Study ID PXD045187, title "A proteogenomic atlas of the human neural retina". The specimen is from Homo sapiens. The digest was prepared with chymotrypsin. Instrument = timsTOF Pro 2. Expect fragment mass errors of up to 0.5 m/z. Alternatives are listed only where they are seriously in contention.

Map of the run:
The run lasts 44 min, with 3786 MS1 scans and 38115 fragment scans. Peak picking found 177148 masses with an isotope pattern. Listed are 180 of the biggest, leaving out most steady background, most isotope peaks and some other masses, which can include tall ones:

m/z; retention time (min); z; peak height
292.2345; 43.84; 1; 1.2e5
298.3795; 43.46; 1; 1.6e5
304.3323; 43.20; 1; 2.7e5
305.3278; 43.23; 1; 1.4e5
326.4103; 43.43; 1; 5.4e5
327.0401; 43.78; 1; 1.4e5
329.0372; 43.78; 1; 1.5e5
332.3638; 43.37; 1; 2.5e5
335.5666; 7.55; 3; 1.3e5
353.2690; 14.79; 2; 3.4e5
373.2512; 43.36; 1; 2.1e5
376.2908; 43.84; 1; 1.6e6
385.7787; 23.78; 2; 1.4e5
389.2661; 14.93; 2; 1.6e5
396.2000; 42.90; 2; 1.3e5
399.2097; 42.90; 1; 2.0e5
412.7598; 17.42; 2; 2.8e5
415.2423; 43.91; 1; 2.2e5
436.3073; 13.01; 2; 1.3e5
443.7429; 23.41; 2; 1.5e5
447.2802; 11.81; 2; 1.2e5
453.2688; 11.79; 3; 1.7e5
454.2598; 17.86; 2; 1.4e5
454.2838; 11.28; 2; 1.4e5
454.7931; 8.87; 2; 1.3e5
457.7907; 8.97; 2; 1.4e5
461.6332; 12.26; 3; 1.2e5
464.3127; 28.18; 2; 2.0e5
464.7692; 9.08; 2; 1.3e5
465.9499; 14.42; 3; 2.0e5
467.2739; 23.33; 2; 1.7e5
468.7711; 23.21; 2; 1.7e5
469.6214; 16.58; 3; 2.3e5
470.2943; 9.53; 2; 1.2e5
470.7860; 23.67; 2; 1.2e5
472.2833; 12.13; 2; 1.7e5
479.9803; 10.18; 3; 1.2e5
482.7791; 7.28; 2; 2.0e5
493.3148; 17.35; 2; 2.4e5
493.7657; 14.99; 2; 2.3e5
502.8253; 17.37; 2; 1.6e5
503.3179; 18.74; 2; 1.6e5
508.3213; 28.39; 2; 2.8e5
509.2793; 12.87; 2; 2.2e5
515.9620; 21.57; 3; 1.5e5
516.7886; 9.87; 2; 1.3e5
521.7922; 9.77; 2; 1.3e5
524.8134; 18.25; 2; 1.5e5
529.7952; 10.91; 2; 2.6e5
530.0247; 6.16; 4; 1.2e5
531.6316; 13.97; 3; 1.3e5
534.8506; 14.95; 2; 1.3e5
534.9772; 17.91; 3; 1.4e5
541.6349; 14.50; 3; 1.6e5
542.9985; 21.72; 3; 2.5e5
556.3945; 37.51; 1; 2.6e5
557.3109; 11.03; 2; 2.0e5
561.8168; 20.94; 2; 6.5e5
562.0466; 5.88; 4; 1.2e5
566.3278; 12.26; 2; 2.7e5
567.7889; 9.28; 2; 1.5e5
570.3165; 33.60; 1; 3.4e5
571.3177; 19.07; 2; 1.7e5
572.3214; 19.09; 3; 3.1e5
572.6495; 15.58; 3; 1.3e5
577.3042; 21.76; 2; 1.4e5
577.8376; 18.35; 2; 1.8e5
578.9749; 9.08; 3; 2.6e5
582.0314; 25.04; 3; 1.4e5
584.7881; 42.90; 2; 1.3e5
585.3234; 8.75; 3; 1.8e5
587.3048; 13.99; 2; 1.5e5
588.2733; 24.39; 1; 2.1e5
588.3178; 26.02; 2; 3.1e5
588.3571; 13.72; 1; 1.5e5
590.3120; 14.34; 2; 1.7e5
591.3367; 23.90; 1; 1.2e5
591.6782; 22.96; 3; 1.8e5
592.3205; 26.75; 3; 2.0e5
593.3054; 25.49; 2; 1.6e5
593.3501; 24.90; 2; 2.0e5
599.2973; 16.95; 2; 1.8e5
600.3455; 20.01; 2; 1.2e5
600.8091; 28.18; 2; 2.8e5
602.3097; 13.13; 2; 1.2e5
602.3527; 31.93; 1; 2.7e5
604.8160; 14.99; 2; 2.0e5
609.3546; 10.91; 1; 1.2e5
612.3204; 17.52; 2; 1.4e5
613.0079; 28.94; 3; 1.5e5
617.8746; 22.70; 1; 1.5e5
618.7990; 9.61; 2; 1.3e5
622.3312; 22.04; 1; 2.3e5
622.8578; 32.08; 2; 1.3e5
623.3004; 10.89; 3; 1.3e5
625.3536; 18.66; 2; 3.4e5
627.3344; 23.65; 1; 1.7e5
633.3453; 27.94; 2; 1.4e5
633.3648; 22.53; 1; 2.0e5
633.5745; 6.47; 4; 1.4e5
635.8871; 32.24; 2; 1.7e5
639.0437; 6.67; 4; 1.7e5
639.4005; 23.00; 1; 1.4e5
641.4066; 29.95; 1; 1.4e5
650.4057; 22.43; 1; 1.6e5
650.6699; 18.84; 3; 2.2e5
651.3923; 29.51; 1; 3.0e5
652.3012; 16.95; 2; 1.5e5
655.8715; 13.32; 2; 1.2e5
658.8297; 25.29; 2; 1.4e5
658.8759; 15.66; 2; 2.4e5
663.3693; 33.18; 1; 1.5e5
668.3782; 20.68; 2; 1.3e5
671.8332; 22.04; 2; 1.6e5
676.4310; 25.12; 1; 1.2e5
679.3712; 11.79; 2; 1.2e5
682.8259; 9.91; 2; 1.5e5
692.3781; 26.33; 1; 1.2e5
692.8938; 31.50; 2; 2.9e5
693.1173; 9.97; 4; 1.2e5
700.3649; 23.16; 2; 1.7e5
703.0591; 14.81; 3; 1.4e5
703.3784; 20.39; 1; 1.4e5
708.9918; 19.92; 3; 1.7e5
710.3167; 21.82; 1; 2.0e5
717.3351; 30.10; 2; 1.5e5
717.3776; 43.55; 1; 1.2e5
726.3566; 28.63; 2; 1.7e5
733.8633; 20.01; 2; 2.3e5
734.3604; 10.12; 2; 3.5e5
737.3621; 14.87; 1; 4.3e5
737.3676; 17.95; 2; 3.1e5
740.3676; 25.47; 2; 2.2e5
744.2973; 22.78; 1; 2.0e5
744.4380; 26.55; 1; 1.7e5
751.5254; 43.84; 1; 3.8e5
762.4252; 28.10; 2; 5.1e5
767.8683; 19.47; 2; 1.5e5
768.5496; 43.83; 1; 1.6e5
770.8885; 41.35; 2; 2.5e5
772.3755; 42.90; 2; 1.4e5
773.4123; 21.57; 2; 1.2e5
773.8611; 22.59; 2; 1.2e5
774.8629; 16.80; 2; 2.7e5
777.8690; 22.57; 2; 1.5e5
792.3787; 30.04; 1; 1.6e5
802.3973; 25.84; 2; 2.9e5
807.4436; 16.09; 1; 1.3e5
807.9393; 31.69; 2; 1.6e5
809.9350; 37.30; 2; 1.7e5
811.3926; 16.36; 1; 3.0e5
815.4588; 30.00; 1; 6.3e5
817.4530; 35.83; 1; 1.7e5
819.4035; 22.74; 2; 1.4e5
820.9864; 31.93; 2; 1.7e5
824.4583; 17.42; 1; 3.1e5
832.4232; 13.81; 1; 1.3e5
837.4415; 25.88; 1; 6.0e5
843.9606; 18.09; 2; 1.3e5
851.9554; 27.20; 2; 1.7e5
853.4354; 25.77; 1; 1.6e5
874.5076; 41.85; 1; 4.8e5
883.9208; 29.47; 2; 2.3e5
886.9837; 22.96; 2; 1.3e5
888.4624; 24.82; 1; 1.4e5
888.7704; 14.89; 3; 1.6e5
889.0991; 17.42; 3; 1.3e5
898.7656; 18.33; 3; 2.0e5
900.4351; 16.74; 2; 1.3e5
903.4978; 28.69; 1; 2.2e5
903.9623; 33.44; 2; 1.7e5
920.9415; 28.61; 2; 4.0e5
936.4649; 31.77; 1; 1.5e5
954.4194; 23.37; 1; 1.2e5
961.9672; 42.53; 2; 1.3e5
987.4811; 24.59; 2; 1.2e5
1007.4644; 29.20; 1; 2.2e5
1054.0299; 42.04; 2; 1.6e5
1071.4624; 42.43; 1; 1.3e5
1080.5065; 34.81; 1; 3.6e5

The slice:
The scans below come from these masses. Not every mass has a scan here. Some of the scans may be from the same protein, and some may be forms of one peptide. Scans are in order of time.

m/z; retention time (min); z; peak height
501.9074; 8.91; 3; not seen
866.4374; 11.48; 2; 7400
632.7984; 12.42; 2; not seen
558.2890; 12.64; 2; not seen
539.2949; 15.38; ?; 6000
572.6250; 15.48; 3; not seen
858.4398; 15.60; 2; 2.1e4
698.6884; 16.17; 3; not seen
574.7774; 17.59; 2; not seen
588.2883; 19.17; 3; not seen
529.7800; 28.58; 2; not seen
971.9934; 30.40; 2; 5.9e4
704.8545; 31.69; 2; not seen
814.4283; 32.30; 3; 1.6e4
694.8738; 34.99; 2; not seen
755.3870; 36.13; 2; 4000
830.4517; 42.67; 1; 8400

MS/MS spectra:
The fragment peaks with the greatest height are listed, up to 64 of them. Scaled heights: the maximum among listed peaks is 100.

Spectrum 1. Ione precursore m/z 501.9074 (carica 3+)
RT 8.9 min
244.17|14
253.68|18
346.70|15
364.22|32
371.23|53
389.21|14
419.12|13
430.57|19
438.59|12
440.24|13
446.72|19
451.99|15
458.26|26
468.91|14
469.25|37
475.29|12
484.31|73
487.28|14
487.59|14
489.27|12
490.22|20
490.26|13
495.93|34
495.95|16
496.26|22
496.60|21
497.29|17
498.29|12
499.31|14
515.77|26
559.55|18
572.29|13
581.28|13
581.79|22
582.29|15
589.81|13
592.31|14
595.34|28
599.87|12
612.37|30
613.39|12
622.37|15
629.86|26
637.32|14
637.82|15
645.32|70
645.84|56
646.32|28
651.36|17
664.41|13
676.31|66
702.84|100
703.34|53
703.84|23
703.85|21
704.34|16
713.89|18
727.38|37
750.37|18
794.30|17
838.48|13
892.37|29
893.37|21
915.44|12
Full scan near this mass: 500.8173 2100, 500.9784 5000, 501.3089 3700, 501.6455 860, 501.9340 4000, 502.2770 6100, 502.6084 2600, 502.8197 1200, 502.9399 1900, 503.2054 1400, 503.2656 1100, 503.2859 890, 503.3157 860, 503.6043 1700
Identified fragments:
ion	m/z
y3 +SKH	371.23
y4 +I	484.31
y5 +Q	612.37
y6 +D	727.38
y6^2	364.22
y8 +ST	915.44
y8^2	458.26
y9^2 +D	515.77
y10^2 +M	581.28
y11^2 +K	645.32
y12^2 +D	702.84
y12^3	469.25
b6	676.31
b7^2 +T	389.21
b8 +D	892.37
b8^2	446.72
y5-NH3	595.34
b5-NH3 or y10-H2O^2	572.29
precursor-H2O^3	495.93
y5 M+1	613.39
b8 M+1	893.37
Rank 1: VDKMDSTDQISKH - 99%

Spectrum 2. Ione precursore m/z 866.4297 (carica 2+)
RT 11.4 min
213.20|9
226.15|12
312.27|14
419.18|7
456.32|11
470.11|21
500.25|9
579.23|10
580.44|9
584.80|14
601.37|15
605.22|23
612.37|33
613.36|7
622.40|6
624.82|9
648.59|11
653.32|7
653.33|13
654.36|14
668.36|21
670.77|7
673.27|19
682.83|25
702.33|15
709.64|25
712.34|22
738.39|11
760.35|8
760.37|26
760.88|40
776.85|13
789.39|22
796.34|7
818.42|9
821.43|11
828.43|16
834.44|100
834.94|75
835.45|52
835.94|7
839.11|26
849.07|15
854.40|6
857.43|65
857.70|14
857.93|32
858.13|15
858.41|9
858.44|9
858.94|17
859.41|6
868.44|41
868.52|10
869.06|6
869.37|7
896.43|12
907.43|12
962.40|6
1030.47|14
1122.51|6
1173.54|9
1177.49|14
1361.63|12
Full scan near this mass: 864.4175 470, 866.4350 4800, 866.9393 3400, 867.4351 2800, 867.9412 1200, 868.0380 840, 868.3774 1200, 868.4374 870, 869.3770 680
Identified fragments:
ion	m/z
y5	612.37
y7 +TD	828.43
y9 +DS	1030.47
y10 +M[Oxidation]	1177.49
y11^2 +K	653.33
y13^2 +VD	760.37
b2 +VL	213.20
b3 +V	312.27
b6 +DKM[Oxidation]	702.33
b11^2	624.82
b12 +I	1361.63
precursor-H2O^2	857.43
y5 M+1	613.36
Rank 1: VLVDKM[Oxidation]DSTDQISKH - 99%

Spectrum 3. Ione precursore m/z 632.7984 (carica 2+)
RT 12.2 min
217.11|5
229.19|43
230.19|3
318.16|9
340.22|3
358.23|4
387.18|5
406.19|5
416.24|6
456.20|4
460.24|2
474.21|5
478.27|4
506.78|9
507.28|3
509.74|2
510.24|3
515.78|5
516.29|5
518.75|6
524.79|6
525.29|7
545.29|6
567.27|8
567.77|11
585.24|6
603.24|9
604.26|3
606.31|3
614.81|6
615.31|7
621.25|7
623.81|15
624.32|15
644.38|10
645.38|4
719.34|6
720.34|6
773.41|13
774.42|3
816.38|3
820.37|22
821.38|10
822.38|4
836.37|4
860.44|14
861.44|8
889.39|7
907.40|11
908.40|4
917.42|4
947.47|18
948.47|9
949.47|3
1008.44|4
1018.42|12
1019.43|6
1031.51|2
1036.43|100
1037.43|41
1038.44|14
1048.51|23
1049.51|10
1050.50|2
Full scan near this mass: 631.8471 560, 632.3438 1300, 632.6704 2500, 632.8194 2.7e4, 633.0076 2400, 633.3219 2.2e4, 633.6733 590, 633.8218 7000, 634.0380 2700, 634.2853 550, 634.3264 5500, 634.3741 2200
Identified fragments:
ion	m/z
y2 +PL	229.19
y3 +E	358.23
y5 +SA	516.29
y6 +K	644.38
y7 +E	773.41
y8 +S	860.44
y9 +S	947.47
y10 +T	1048.51
y10^2	524.79
b2 +SE	217.11
b3 +T	318.16
b6 +SSE	621.25
b8 +KS	836.37
b9 +A	907.40
b10 +E	1036.43
b11^2 +P	567.27
y3-H2O	340.22
y10-NH3	1031.51
b6-H2O	603.24
b9-H2O	889.39
b10-H2O	1018.42
a10	1008.44
precursor-H2O^2	623.81
b6-H2O M+1	604.26
y6 M+1	645.38
y7 M+1	774.42
y8 M+1	861.44
b9 M+1	908.40
y9 M+1	948.47
b10 M+1	1037.43
y10 M+1	1049.51
Rank 1: SETSSEKSAEPL - 99%

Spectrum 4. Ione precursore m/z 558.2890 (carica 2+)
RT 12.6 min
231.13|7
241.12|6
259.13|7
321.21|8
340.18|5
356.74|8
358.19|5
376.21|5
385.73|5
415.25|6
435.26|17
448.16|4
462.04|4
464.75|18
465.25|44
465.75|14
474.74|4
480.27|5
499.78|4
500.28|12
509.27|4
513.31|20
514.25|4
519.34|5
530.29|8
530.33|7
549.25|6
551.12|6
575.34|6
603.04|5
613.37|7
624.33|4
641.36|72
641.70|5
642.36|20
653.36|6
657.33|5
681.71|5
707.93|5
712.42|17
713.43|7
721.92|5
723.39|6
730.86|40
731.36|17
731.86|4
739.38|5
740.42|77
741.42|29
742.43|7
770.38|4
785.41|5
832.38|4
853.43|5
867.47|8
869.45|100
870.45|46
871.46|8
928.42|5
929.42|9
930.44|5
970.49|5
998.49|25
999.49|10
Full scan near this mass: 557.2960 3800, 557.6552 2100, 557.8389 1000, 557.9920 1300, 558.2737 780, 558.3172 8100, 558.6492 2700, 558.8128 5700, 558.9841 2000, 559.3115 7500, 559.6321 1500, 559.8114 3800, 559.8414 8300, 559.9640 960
Identified fragments:
ion	m/z
y3 +EEV	376.21
y6 +QQV	731.36
b4	513.31
b5 +Q	641.36
b6 +V	740.42
b7 +E	869.45
b7^2	435.26
b8 +E	998.49
y3-H2O	358.19
b5-NH3	624.33
b6-NH3	723.39
a5	613.37
a6	712.42
a8	970.49
b4 M+1	514.25
b6 M+1	741.42
b7 M+1	870.45
Rank 1: VREQQVEEV - 98%

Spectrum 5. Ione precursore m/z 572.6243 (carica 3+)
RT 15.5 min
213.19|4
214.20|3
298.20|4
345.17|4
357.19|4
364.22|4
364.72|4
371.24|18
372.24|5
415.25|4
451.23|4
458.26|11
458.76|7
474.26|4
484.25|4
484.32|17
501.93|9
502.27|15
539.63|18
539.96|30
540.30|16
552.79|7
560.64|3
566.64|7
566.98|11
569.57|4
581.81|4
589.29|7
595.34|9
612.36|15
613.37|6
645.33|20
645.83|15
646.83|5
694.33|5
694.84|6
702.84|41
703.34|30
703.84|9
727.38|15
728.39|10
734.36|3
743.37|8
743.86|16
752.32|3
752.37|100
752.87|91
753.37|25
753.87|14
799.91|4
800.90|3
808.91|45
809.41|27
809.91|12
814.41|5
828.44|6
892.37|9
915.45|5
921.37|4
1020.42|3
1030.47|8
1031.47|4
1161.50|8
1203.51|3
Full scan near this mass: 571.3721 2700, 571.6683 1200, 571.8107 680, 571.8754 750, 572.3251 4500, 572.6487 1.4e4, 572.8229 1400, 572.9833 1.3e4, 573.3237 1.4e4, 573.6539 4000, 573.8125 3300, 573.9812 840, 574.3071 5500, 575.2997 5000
Relative to scan 2, the neutral mass is about 15.99 Da lighter. Shared peaks include that scan's b2, y5, y7 and y9. Moved by the same mass, divided by the ion's charge: scan 2's y10 to 1161.50, y11^2 to 645.33, y13^2 to 752.37.
Identified fragments:
ion	m/z
y3 +SKH	371.24
y4 +I	484.32
y5 +Q	612.36
y6 +D	727.38
y6^2	364.22
y7 +T	828.44
y8 +S	915.45
y8^2	458.26
y9 +D	1030.47
y10 +M	1161.50
y11^2 +K	645.33
y12^2 +D	702.84
y13^2 +V	752.37
y13^3	502.27
y14^2 +L	808.91
y14^3	539.96
b2 +VL	213.19
b10^2	552.79
y5-NH3	595.34
y13-H2O^2	743.37
precursor-H2O^3	566.98
y3 M+1	372.24
y5 M+1	613.37
y9 M+1	1031.47
Rank 1: VLVDKMDSTDQISKH - 99%

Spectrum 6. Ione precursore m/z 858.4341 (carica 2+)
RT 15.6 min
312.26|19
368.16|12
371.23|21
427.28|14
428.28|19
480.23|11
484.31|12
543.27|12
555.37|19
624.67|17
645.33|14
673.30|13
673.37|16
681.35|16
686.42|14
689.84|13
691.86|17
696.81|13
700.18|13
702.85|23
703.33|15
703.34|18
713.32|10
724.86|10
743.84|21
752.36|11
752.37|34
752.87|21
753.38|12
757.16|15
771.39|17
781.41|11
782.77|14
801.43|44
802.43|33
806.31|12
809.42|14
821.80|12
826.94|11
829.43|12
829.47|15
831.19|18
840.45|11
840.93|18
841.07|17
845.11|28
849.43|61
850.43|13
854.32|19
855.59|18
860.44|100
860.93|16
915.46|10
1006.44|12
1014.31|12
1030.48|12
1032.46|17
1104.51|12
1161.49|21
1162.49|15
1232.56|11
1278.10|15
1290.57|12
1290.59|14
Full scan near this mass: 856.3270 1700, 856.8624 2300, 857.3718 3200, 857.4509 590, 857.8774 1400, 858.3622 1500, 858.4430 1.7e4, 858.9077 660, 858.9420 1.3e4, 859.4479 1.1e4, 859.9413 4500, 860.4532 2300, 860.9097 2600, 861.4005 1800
The same neutral mass as scan 5, in a different charge state and at about the same time. Shared peaks include scan 5's y3, y4, y8, y9, y10, y11^2, y12^2 and y13^2.
Identified fragments:
ion	m/z
y3 +SKH	371.23
y4 +I	484.31
y8	915.46
y9 +D	1030.48
y10 +M	1161.49
y11^2 +K	645.33
y12^2 +D	702.85
y13^2 +V	752.37
b3 +VLV	312.26
b4 +D	427.28
b5 +K	555.37
b6 +M	686.42
b7 +D	801.43
b10 +STD	1104.51
b11 +Q	1232.56
a8	860.44
precursor-H2O^2	849.43
y10 M+1	1162.49
Rank 1: VLVDKMDSTDQISKH - 99%

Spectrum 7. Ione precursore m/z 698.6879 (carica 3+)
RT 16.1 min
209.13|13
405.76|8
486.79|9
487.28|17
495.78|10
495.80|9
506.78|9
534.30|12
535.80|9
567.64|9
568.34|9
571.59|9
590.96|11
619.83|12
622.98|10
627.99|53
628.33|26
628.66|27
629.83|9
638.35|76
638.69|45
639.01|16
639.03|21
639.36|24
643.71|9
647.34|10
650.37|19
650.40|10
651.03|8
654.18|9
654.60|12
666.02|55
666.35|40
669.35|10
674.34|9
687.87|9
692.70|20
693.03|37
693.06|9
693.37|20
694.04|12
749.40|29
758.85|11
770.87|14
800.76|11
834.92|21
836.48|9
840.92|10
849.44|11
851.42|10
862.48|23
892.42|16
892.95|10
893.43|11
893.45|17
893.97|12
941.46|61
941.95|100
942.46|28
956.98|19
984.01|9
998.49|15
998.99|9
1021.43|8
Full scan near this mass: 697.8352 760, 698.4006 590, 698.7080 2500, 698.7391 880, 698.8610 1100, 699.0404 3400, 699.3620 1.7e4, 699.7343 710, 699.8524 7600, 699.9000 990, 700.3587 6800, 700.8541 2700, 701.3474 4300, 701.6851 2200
Against scan 6, the neutral mass is about 378.19 Da heavier. Moved by the same mass, divided by the ion's charge: scan 6's y3 to 749.40 (y6 here), y4 to 862.48 (y7 here), y13^2 to 941.95 (y16^2 here).
Identified fragments:
ion	m/z
y4	534.30
y6 +SK	749.40
y7 +I	862.48
y11^2	647.34
y16^2	941.95
y16^3	627.99
y17^3 +L	666.02
b15^2	849.44
b16^2 +S	892.95
b17^2 +K	956.98
b6-NH3	669.35
b17^3 or y11-H2O^2	638.35
precursor-H2O^3	693.03
Rank 1: VLVDKMDSTDQISKHSKY - 99%

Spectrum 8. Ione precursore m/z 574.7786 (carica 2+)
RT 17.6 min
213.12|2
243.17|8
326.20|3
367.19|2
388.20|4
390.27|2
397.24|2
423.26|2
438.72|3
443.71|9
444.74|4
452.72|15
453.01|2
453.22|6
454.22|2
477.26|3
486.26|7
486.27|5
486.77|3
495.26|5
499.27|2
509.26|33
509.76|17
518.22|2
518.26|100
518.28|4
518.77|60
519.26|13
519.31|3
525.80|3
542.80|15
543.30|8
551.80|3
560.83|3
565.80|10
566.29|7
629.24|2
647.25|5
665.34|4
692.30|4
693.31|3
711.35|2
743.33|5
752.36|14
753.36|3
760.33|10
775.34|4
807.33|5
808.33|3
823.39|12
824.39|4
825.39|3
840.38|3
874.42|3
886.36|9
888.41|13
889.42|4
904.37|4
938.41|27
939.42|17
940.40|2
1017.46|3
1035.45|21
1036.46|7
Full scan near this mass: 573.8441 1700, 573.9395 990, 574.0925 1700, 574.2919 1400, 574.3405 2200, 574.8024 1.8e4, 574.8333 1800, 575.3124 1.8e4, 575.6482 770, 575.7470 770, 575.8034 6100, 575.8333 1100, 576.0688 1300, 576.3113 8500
Identified fragments:
ion	m/z
y4	518.26
y5 +M[Oxidation]	665.34
y6 +S	752.36
y7 +A	823.39
y8 +D	938.41
y9 +P	1035.45
b3 +LPD	326.20
b4 +A	397.24
b7 +SM[Oxidation]E	760.33
b8 +K	888.41
y2-H2O	243.17
y5-H2O	647.25
b9^2 or y9-H2O^2	509.26
precursor-H2O^2	565.80
y6 M+1	753.36
y7 M+1	824.39
b8 M+1	889.42
y8 M+1	939.42
y9 M+1	1036.46
Rank 1: LPDASM[Oxidation]EKEL - 99%

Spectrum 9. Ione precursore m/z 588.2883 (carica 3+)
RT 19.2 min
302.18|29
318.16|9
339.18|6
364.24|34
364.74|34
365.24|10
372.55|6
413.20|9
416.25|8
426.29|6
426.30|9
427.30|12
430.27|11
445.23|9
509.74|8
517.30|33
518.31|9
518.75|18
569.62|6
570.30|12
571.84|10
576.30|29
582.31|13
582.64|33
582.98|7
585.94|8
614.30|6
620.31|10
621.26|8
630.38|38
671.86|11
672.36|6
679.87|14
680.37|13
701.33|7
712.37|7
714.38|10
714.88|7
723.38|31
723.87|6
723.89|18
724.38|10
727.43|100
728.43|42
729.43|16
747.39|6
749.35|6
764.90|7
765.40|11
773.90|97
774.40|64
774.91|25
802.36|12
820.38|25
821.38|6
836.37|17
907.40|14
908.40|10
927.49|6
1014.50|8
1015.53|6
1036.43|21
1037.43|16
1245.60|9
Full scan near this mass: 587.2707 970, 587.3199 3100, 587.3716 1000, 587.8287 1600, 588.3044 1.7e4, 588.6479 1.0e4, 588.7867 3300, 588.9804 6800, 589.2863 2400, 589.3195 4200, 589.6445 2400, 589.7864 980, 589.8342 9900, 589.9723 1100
Compared with scan 3, the neutral mass is about 498.26 Da heavier. Recurring here: scan 3's b3, b6, b8, b9 and b10. Shifted by that mass, divided by the ion's charge: that scan's y2 to 727.43 (y6 here), y5 to 1014.50 (y9 here), y10^2 to 773.90 (y14^2 here).
Identified fragments:
ion	m/z
y2 +PW	302.18
y3 +K	430.27
y4 +S	517.30
y5 +L	630.38
y6 +P	727.43
y6^2	364.24
y8 +AE	927.49
y9 +S	1014.50
y10^2 +K	571.84
y12^2 +SE	679.87
y13^2 +S	723.38
y14^2 +T	773.90
b3 +SET	318.16
b6 +SSE	621.26
b7 +K	749.35
b8 +S	836.37
b9 +A	907.40
b10 +E	1036.43
b10^2	518.75
y3-NH3	413.20
y13-H2O^2	714.38
y14-H2O^2	764.90
b9-H2O^2	445.23
b10-H2O^2	509.74
precursor-H2O^3	582.64
y4 M+1	518.31
y6 M+1	728.43
b9 M+1	908.40
y9 M+1	1015.53
b10 M+1	1037.43
Rank 1: SETSSEKSAEPLSKPW - 99%

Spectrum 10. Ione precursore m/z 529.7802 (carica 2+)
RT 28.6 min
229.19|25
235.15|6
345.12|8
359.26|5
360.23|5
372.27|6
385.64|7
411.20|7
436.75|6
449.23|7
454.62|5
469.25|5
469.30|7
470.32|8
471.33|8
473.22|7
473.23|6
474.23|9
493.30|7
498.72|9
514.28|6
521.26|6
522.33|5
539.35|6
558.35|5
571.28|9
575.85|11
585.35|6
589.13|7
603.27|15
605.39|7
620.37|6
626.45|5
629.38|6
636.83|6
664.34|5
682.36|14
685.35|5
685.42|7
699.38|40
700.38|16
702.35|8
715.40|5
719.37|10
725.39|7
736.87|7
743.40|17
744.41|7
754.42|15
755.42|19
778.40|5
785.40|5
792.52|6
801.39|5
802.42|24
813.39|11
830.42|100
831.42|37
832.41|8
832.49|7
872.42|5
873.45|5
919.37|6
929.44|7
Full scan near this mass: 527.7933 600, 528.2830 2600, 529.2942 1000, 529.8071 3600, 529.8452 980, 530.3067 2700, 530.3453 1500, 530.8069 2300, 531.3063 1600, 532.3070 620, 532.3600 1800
Identified fragments:
ion	m/z
y2 +PL	229.19
y3 +M	360.23
y4 +N	474.23
y6 +LD	702.35
y7 +E	831.42
b4	470.32
b5 +D	585.35
b6 +N	699.38
b7 +M	830.42
y5-H2O	571.28
y6-NH3	685.42
b6-NH3	682.36
a7	802.42
b7-NH3 or y7-H2O	813.39
b6 M+1	700.38
y7 M+1	832.41
Rank 1: KVELDNMPL - 99%

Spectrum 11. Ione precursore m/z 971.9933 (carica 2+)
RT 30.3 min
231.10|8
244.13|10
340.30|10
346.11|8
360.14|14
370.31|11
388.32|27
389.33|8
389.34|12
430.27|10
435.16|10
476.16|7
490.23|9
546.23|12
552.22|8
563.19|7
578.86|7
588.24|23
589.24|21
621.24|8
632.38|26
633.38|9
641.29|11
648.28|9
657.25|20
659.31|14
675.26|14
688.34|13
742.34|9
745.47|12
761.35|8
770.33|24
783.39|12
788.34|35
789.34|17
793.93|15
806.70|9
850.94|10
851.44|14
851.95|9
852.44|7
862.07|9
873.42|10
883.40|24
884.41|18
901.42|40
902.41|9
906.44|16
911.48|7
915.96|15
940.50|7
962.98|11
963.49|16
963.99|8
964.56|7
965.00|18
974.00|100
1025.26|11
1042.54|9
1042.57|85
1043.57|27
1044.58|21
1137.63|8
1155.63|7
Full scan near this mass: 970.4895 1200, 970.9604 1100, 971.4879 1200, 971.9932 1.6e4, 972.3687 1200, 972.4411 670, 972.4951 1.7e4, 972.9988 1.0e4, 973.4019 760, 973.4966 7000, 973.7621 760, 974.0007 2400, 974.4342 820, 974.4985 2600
Identified fragments:
ion	m/z
y3 +KKL	388.32
y5 +ED	632.38
y6 +I	745.47
y9 +PAE	1042.57
y10 +L	1155.63
y15^2	850.94
b5	588.24
b6 +S	675.26
b7 +L	788.34
b8 +L	901.42
y3-H2O	370.31
y10-H2O	1137.63
b6-H2O	657.25
b7-H2O	770.33
b8-H2O	883.40
a8	873.42
b16^2 or y16-H2O^2	906.44
precursor-H2O^2	962.98
y3 M+1	389.33
y5 M+1	633.38
b7 M+1	789.34
b8 M+1	902.41
y9 M+1	1043.57
Rank 1: LEDDDSLLPAEIEDKKL - 99%

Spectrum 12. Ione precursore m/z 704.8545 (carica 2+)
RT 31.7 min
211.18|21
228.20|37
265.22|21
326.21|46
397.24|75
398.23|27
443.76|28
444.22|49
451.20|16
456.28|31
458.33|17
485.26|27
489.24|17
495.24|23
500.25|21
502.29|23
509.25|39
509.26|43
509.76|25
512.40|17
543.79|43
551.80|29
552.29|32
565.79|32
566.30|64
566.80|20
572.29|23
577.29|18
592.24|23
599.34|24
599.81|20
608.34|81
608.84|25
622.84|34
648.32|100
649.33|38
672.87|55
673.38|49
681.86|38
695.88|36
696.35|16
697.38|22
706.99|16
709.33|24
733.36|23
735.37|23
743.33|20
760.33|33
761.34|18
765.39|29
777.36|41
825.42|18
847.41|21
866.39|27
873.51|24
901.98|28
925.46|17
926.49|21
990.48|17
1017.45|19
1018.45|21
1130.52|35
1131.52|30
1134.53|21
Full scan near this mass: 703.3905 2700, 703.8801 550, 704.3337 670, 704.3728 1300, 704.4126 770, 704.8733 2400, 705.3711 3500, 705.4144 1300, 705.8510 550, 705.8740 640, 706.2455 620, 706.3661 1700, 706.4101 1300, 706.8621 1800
Compared with scan 8, this peptide measures about 260.15 Da heavier. Recurring here: scan 8's b3, b4 and b7. Shifted by that mass: scan 8's y5 to 925.46 (y7 here).
Identified fragments:
ion	m/z
y7	925.46
y10^2 +DAS	599.81
y11^2 +P	648.32
b2 +LP	211.18
b3 +D	326.21
b4 +A	397.24
b7 +SM[Oxidation]E	760.33
b9 +KE	1017.45
b9^2	509.26
b10 +L	1130.52
b10^2	565.79
a5	456.28
precursor-H2O^2	695.88
b4 M+1	398.23
b7 M+1	761.34
b10 M+1	1131.52
Rank 1: LPDASM[Oxidation]EKELIF - 99%

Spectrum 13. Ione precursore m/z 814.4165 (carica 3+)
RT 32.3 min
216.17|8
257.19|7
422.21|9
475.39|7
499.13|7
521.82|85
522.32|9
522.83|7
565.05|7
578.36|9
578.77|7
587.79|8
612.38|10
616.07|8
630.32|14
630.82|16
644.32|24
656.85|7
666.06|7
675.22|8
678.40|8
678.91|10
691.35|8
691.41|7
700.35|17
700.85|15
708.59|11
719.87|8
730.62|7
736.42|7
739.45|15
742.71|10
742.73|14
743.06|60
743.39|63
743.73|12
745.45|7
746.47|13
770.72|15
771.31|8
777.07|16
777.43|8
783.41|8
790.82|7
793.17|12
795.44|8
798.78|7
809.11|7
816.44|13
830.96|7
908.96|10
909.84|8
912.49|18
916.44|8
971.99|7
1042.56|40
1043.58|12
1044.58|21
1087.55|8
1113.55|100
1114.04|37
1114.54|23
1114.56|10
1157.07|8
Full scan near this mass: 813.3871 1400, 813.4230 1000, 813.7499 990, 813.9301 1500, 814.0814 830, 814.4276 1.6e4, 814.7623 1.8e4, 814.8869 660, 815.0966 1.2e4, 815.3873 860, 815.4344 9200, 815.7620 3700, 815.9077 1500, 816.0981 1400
Identified fragments:
ion	m/z
y6	745.45
y9 +PAE	1042.56
y9^2	521.82
y12^2 +SLL	678.40
y17^2	971.99
y19^2 +PW	1113.55
y19^3	743.06
b2 +SK	216.17
b4 +PW	499.13
b5 +L	612.38
b12^2	700.35
b12-H2O^2	691.35
y10^2 or b10-H2O^2	578.36
y9 M+1	1043.58
Rank 1: SKPWLEDDDSLLPAEIEDKKL - 90%

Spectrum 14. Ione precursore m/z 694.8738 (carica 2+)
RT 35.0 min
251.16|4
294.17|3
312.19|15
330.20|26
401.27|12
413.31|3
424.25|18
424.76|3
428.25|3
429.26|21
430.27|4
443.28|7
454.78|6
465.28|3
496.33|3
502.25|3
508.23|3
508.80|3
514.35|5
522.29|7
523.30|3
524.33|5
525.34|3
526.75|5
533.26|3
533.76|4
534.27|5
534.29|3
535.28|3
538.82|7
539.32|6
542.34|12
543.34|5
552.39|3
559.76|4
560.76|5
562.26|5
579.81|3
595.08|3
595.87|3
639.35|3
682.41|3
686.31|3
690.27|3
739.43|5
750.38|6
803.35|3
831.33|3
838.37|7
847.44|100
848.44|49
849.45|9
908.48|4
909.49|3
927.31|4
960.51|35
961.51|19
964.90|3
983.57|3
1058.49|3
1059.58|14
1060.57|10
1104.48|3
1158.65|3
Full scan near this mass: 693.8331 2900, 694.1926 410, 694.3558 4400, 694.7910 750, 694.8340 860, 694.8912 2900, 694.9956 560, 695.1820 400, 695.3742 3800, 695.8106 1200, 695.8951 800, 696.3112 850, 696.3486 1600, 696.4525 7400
Identified fragments:
ion	m/z
y4	522.29
y6 +LD	750.38
y7 +P	847.44
y7^2	424.25
y8 +L	960.51
y9 +V	1059.58
y10 +V	1158.65
y10^2	579.81
b3 +ETV	330.20
b4 +V	429.26
b5 +L	542.34
b6 +P	639.35
b3-H2O	312.19
b5-H2O	524.33
a4	401.27
a5	514.35
b4 M+1	430.27
y4 M+1	523.30
b5 M+1	543.34
y7 M+1	848.44
y8 M+1	961.51
y9 M+1	1060.57
Rank 1: ETVVLPLDERAF - 99%

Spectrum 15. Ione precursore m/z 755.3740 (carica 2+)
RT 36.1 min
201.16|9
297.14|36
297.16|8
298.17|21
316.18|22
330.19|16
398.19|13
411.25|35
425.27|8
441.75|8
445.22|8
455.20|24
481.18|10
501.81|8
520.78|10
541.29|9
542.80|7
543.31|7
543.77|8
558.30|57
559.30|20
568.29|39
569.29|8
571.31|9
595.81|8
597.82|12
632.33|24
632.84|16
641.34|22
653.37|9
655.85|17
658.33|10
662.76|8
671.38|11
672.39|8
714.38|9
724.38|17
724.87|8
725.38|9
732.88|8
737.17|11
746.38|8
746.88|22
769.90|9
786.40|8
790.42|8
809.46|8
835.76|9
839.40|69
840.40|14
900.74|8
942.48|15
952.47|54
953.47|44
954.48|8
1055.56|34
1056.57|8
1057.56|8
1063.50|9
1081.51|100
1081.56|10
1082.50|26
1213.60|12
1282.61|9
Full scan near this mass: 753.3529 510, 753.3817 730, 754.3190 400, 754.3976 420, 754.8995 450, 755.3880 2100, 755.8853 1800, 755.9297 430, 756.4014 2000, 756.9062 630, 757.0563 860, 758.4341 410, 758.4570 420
Identified fragments:
ion	m/z
y2 +DY	297.14
y3 +T	398.19
y4 +G	455.20
y5 +I	568.29
y6 +R	724.38
y7 +D	839.40
y8 +L	952.47
y9 +E	1081.51
y10^2 +L	597.82
y11^2 +S	641.34
b3 +DIS	316.18
b5 +LE	558.30
b6 +L	671.38
b7 +D	786.40
b8 +R	942.48
b9 +I	1055.56
b11 +GT	1213.60
y9-H2O	1063.50
b4-H2O	411.25
b6-H2O	653.37
a2	201.16
y9^2 or b5-NH3	541.29
precursor-H2O^2	746.38
b5 M+1	559.30
y5 M+1	569.29
y7 M+1	840.40
b9 M+1	1056.57
Rank 1: DISLELDRIGTDY - 99%

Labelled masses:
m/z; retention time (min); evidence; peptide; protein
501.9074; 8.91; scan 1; VDKMDSTDQISKH; IMPG2
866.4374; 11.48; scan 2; VLVDKM[Oxidation]DSTDQISKH; IMPG2
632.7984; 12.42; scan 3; SETSSEKSAEPL; IMPG2
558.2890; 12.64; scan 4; VREQQVEEV; IMPG2
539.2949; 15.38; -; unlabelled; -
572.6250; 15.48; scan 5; VLVDKMDSTDQISKH; IMPG2
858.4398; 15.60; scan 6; VLVDKMDSTDQISKH; IMPG2
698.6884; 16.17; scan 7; VLVDKMDSTDQISKHSKY; IMPG2
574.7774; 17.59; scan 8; LPDASM[Oxidation]EKEL; IMPG2
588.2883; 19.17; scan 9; SETSSEKSAEPLSKPW; IMPG2
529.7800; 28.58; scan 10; KVELDNMPL; NONO
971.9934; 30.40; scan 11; LEDDDSLLPAEIEDKKL; IMPG2
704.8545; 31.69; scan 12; LPDASM[Oxidation]EKELIF; IMPG2
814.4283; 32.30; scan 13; SKPWLEDDDSLLPAEIEDKKL; IMPG2
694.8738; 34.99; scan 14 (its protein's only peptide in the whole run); ETVVLPLDERAF; PDCD4 (rests on one peptide)
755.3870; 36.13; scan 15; DISLELDRIGTDY; IMPG2
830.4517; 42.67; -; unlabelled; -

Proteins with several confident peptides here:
- Scans 1, 2, 3, 4, 5, 6, 7, 8, 9, 11, 12, 13 and 15: 11 peptides of Interphotoreceptor matrix proteoglycan 2 (IMPG2, Q9BZV3). These scans cover residues 586-597, 617-667, 837-849 and 1233-1241 of its 1241 residues.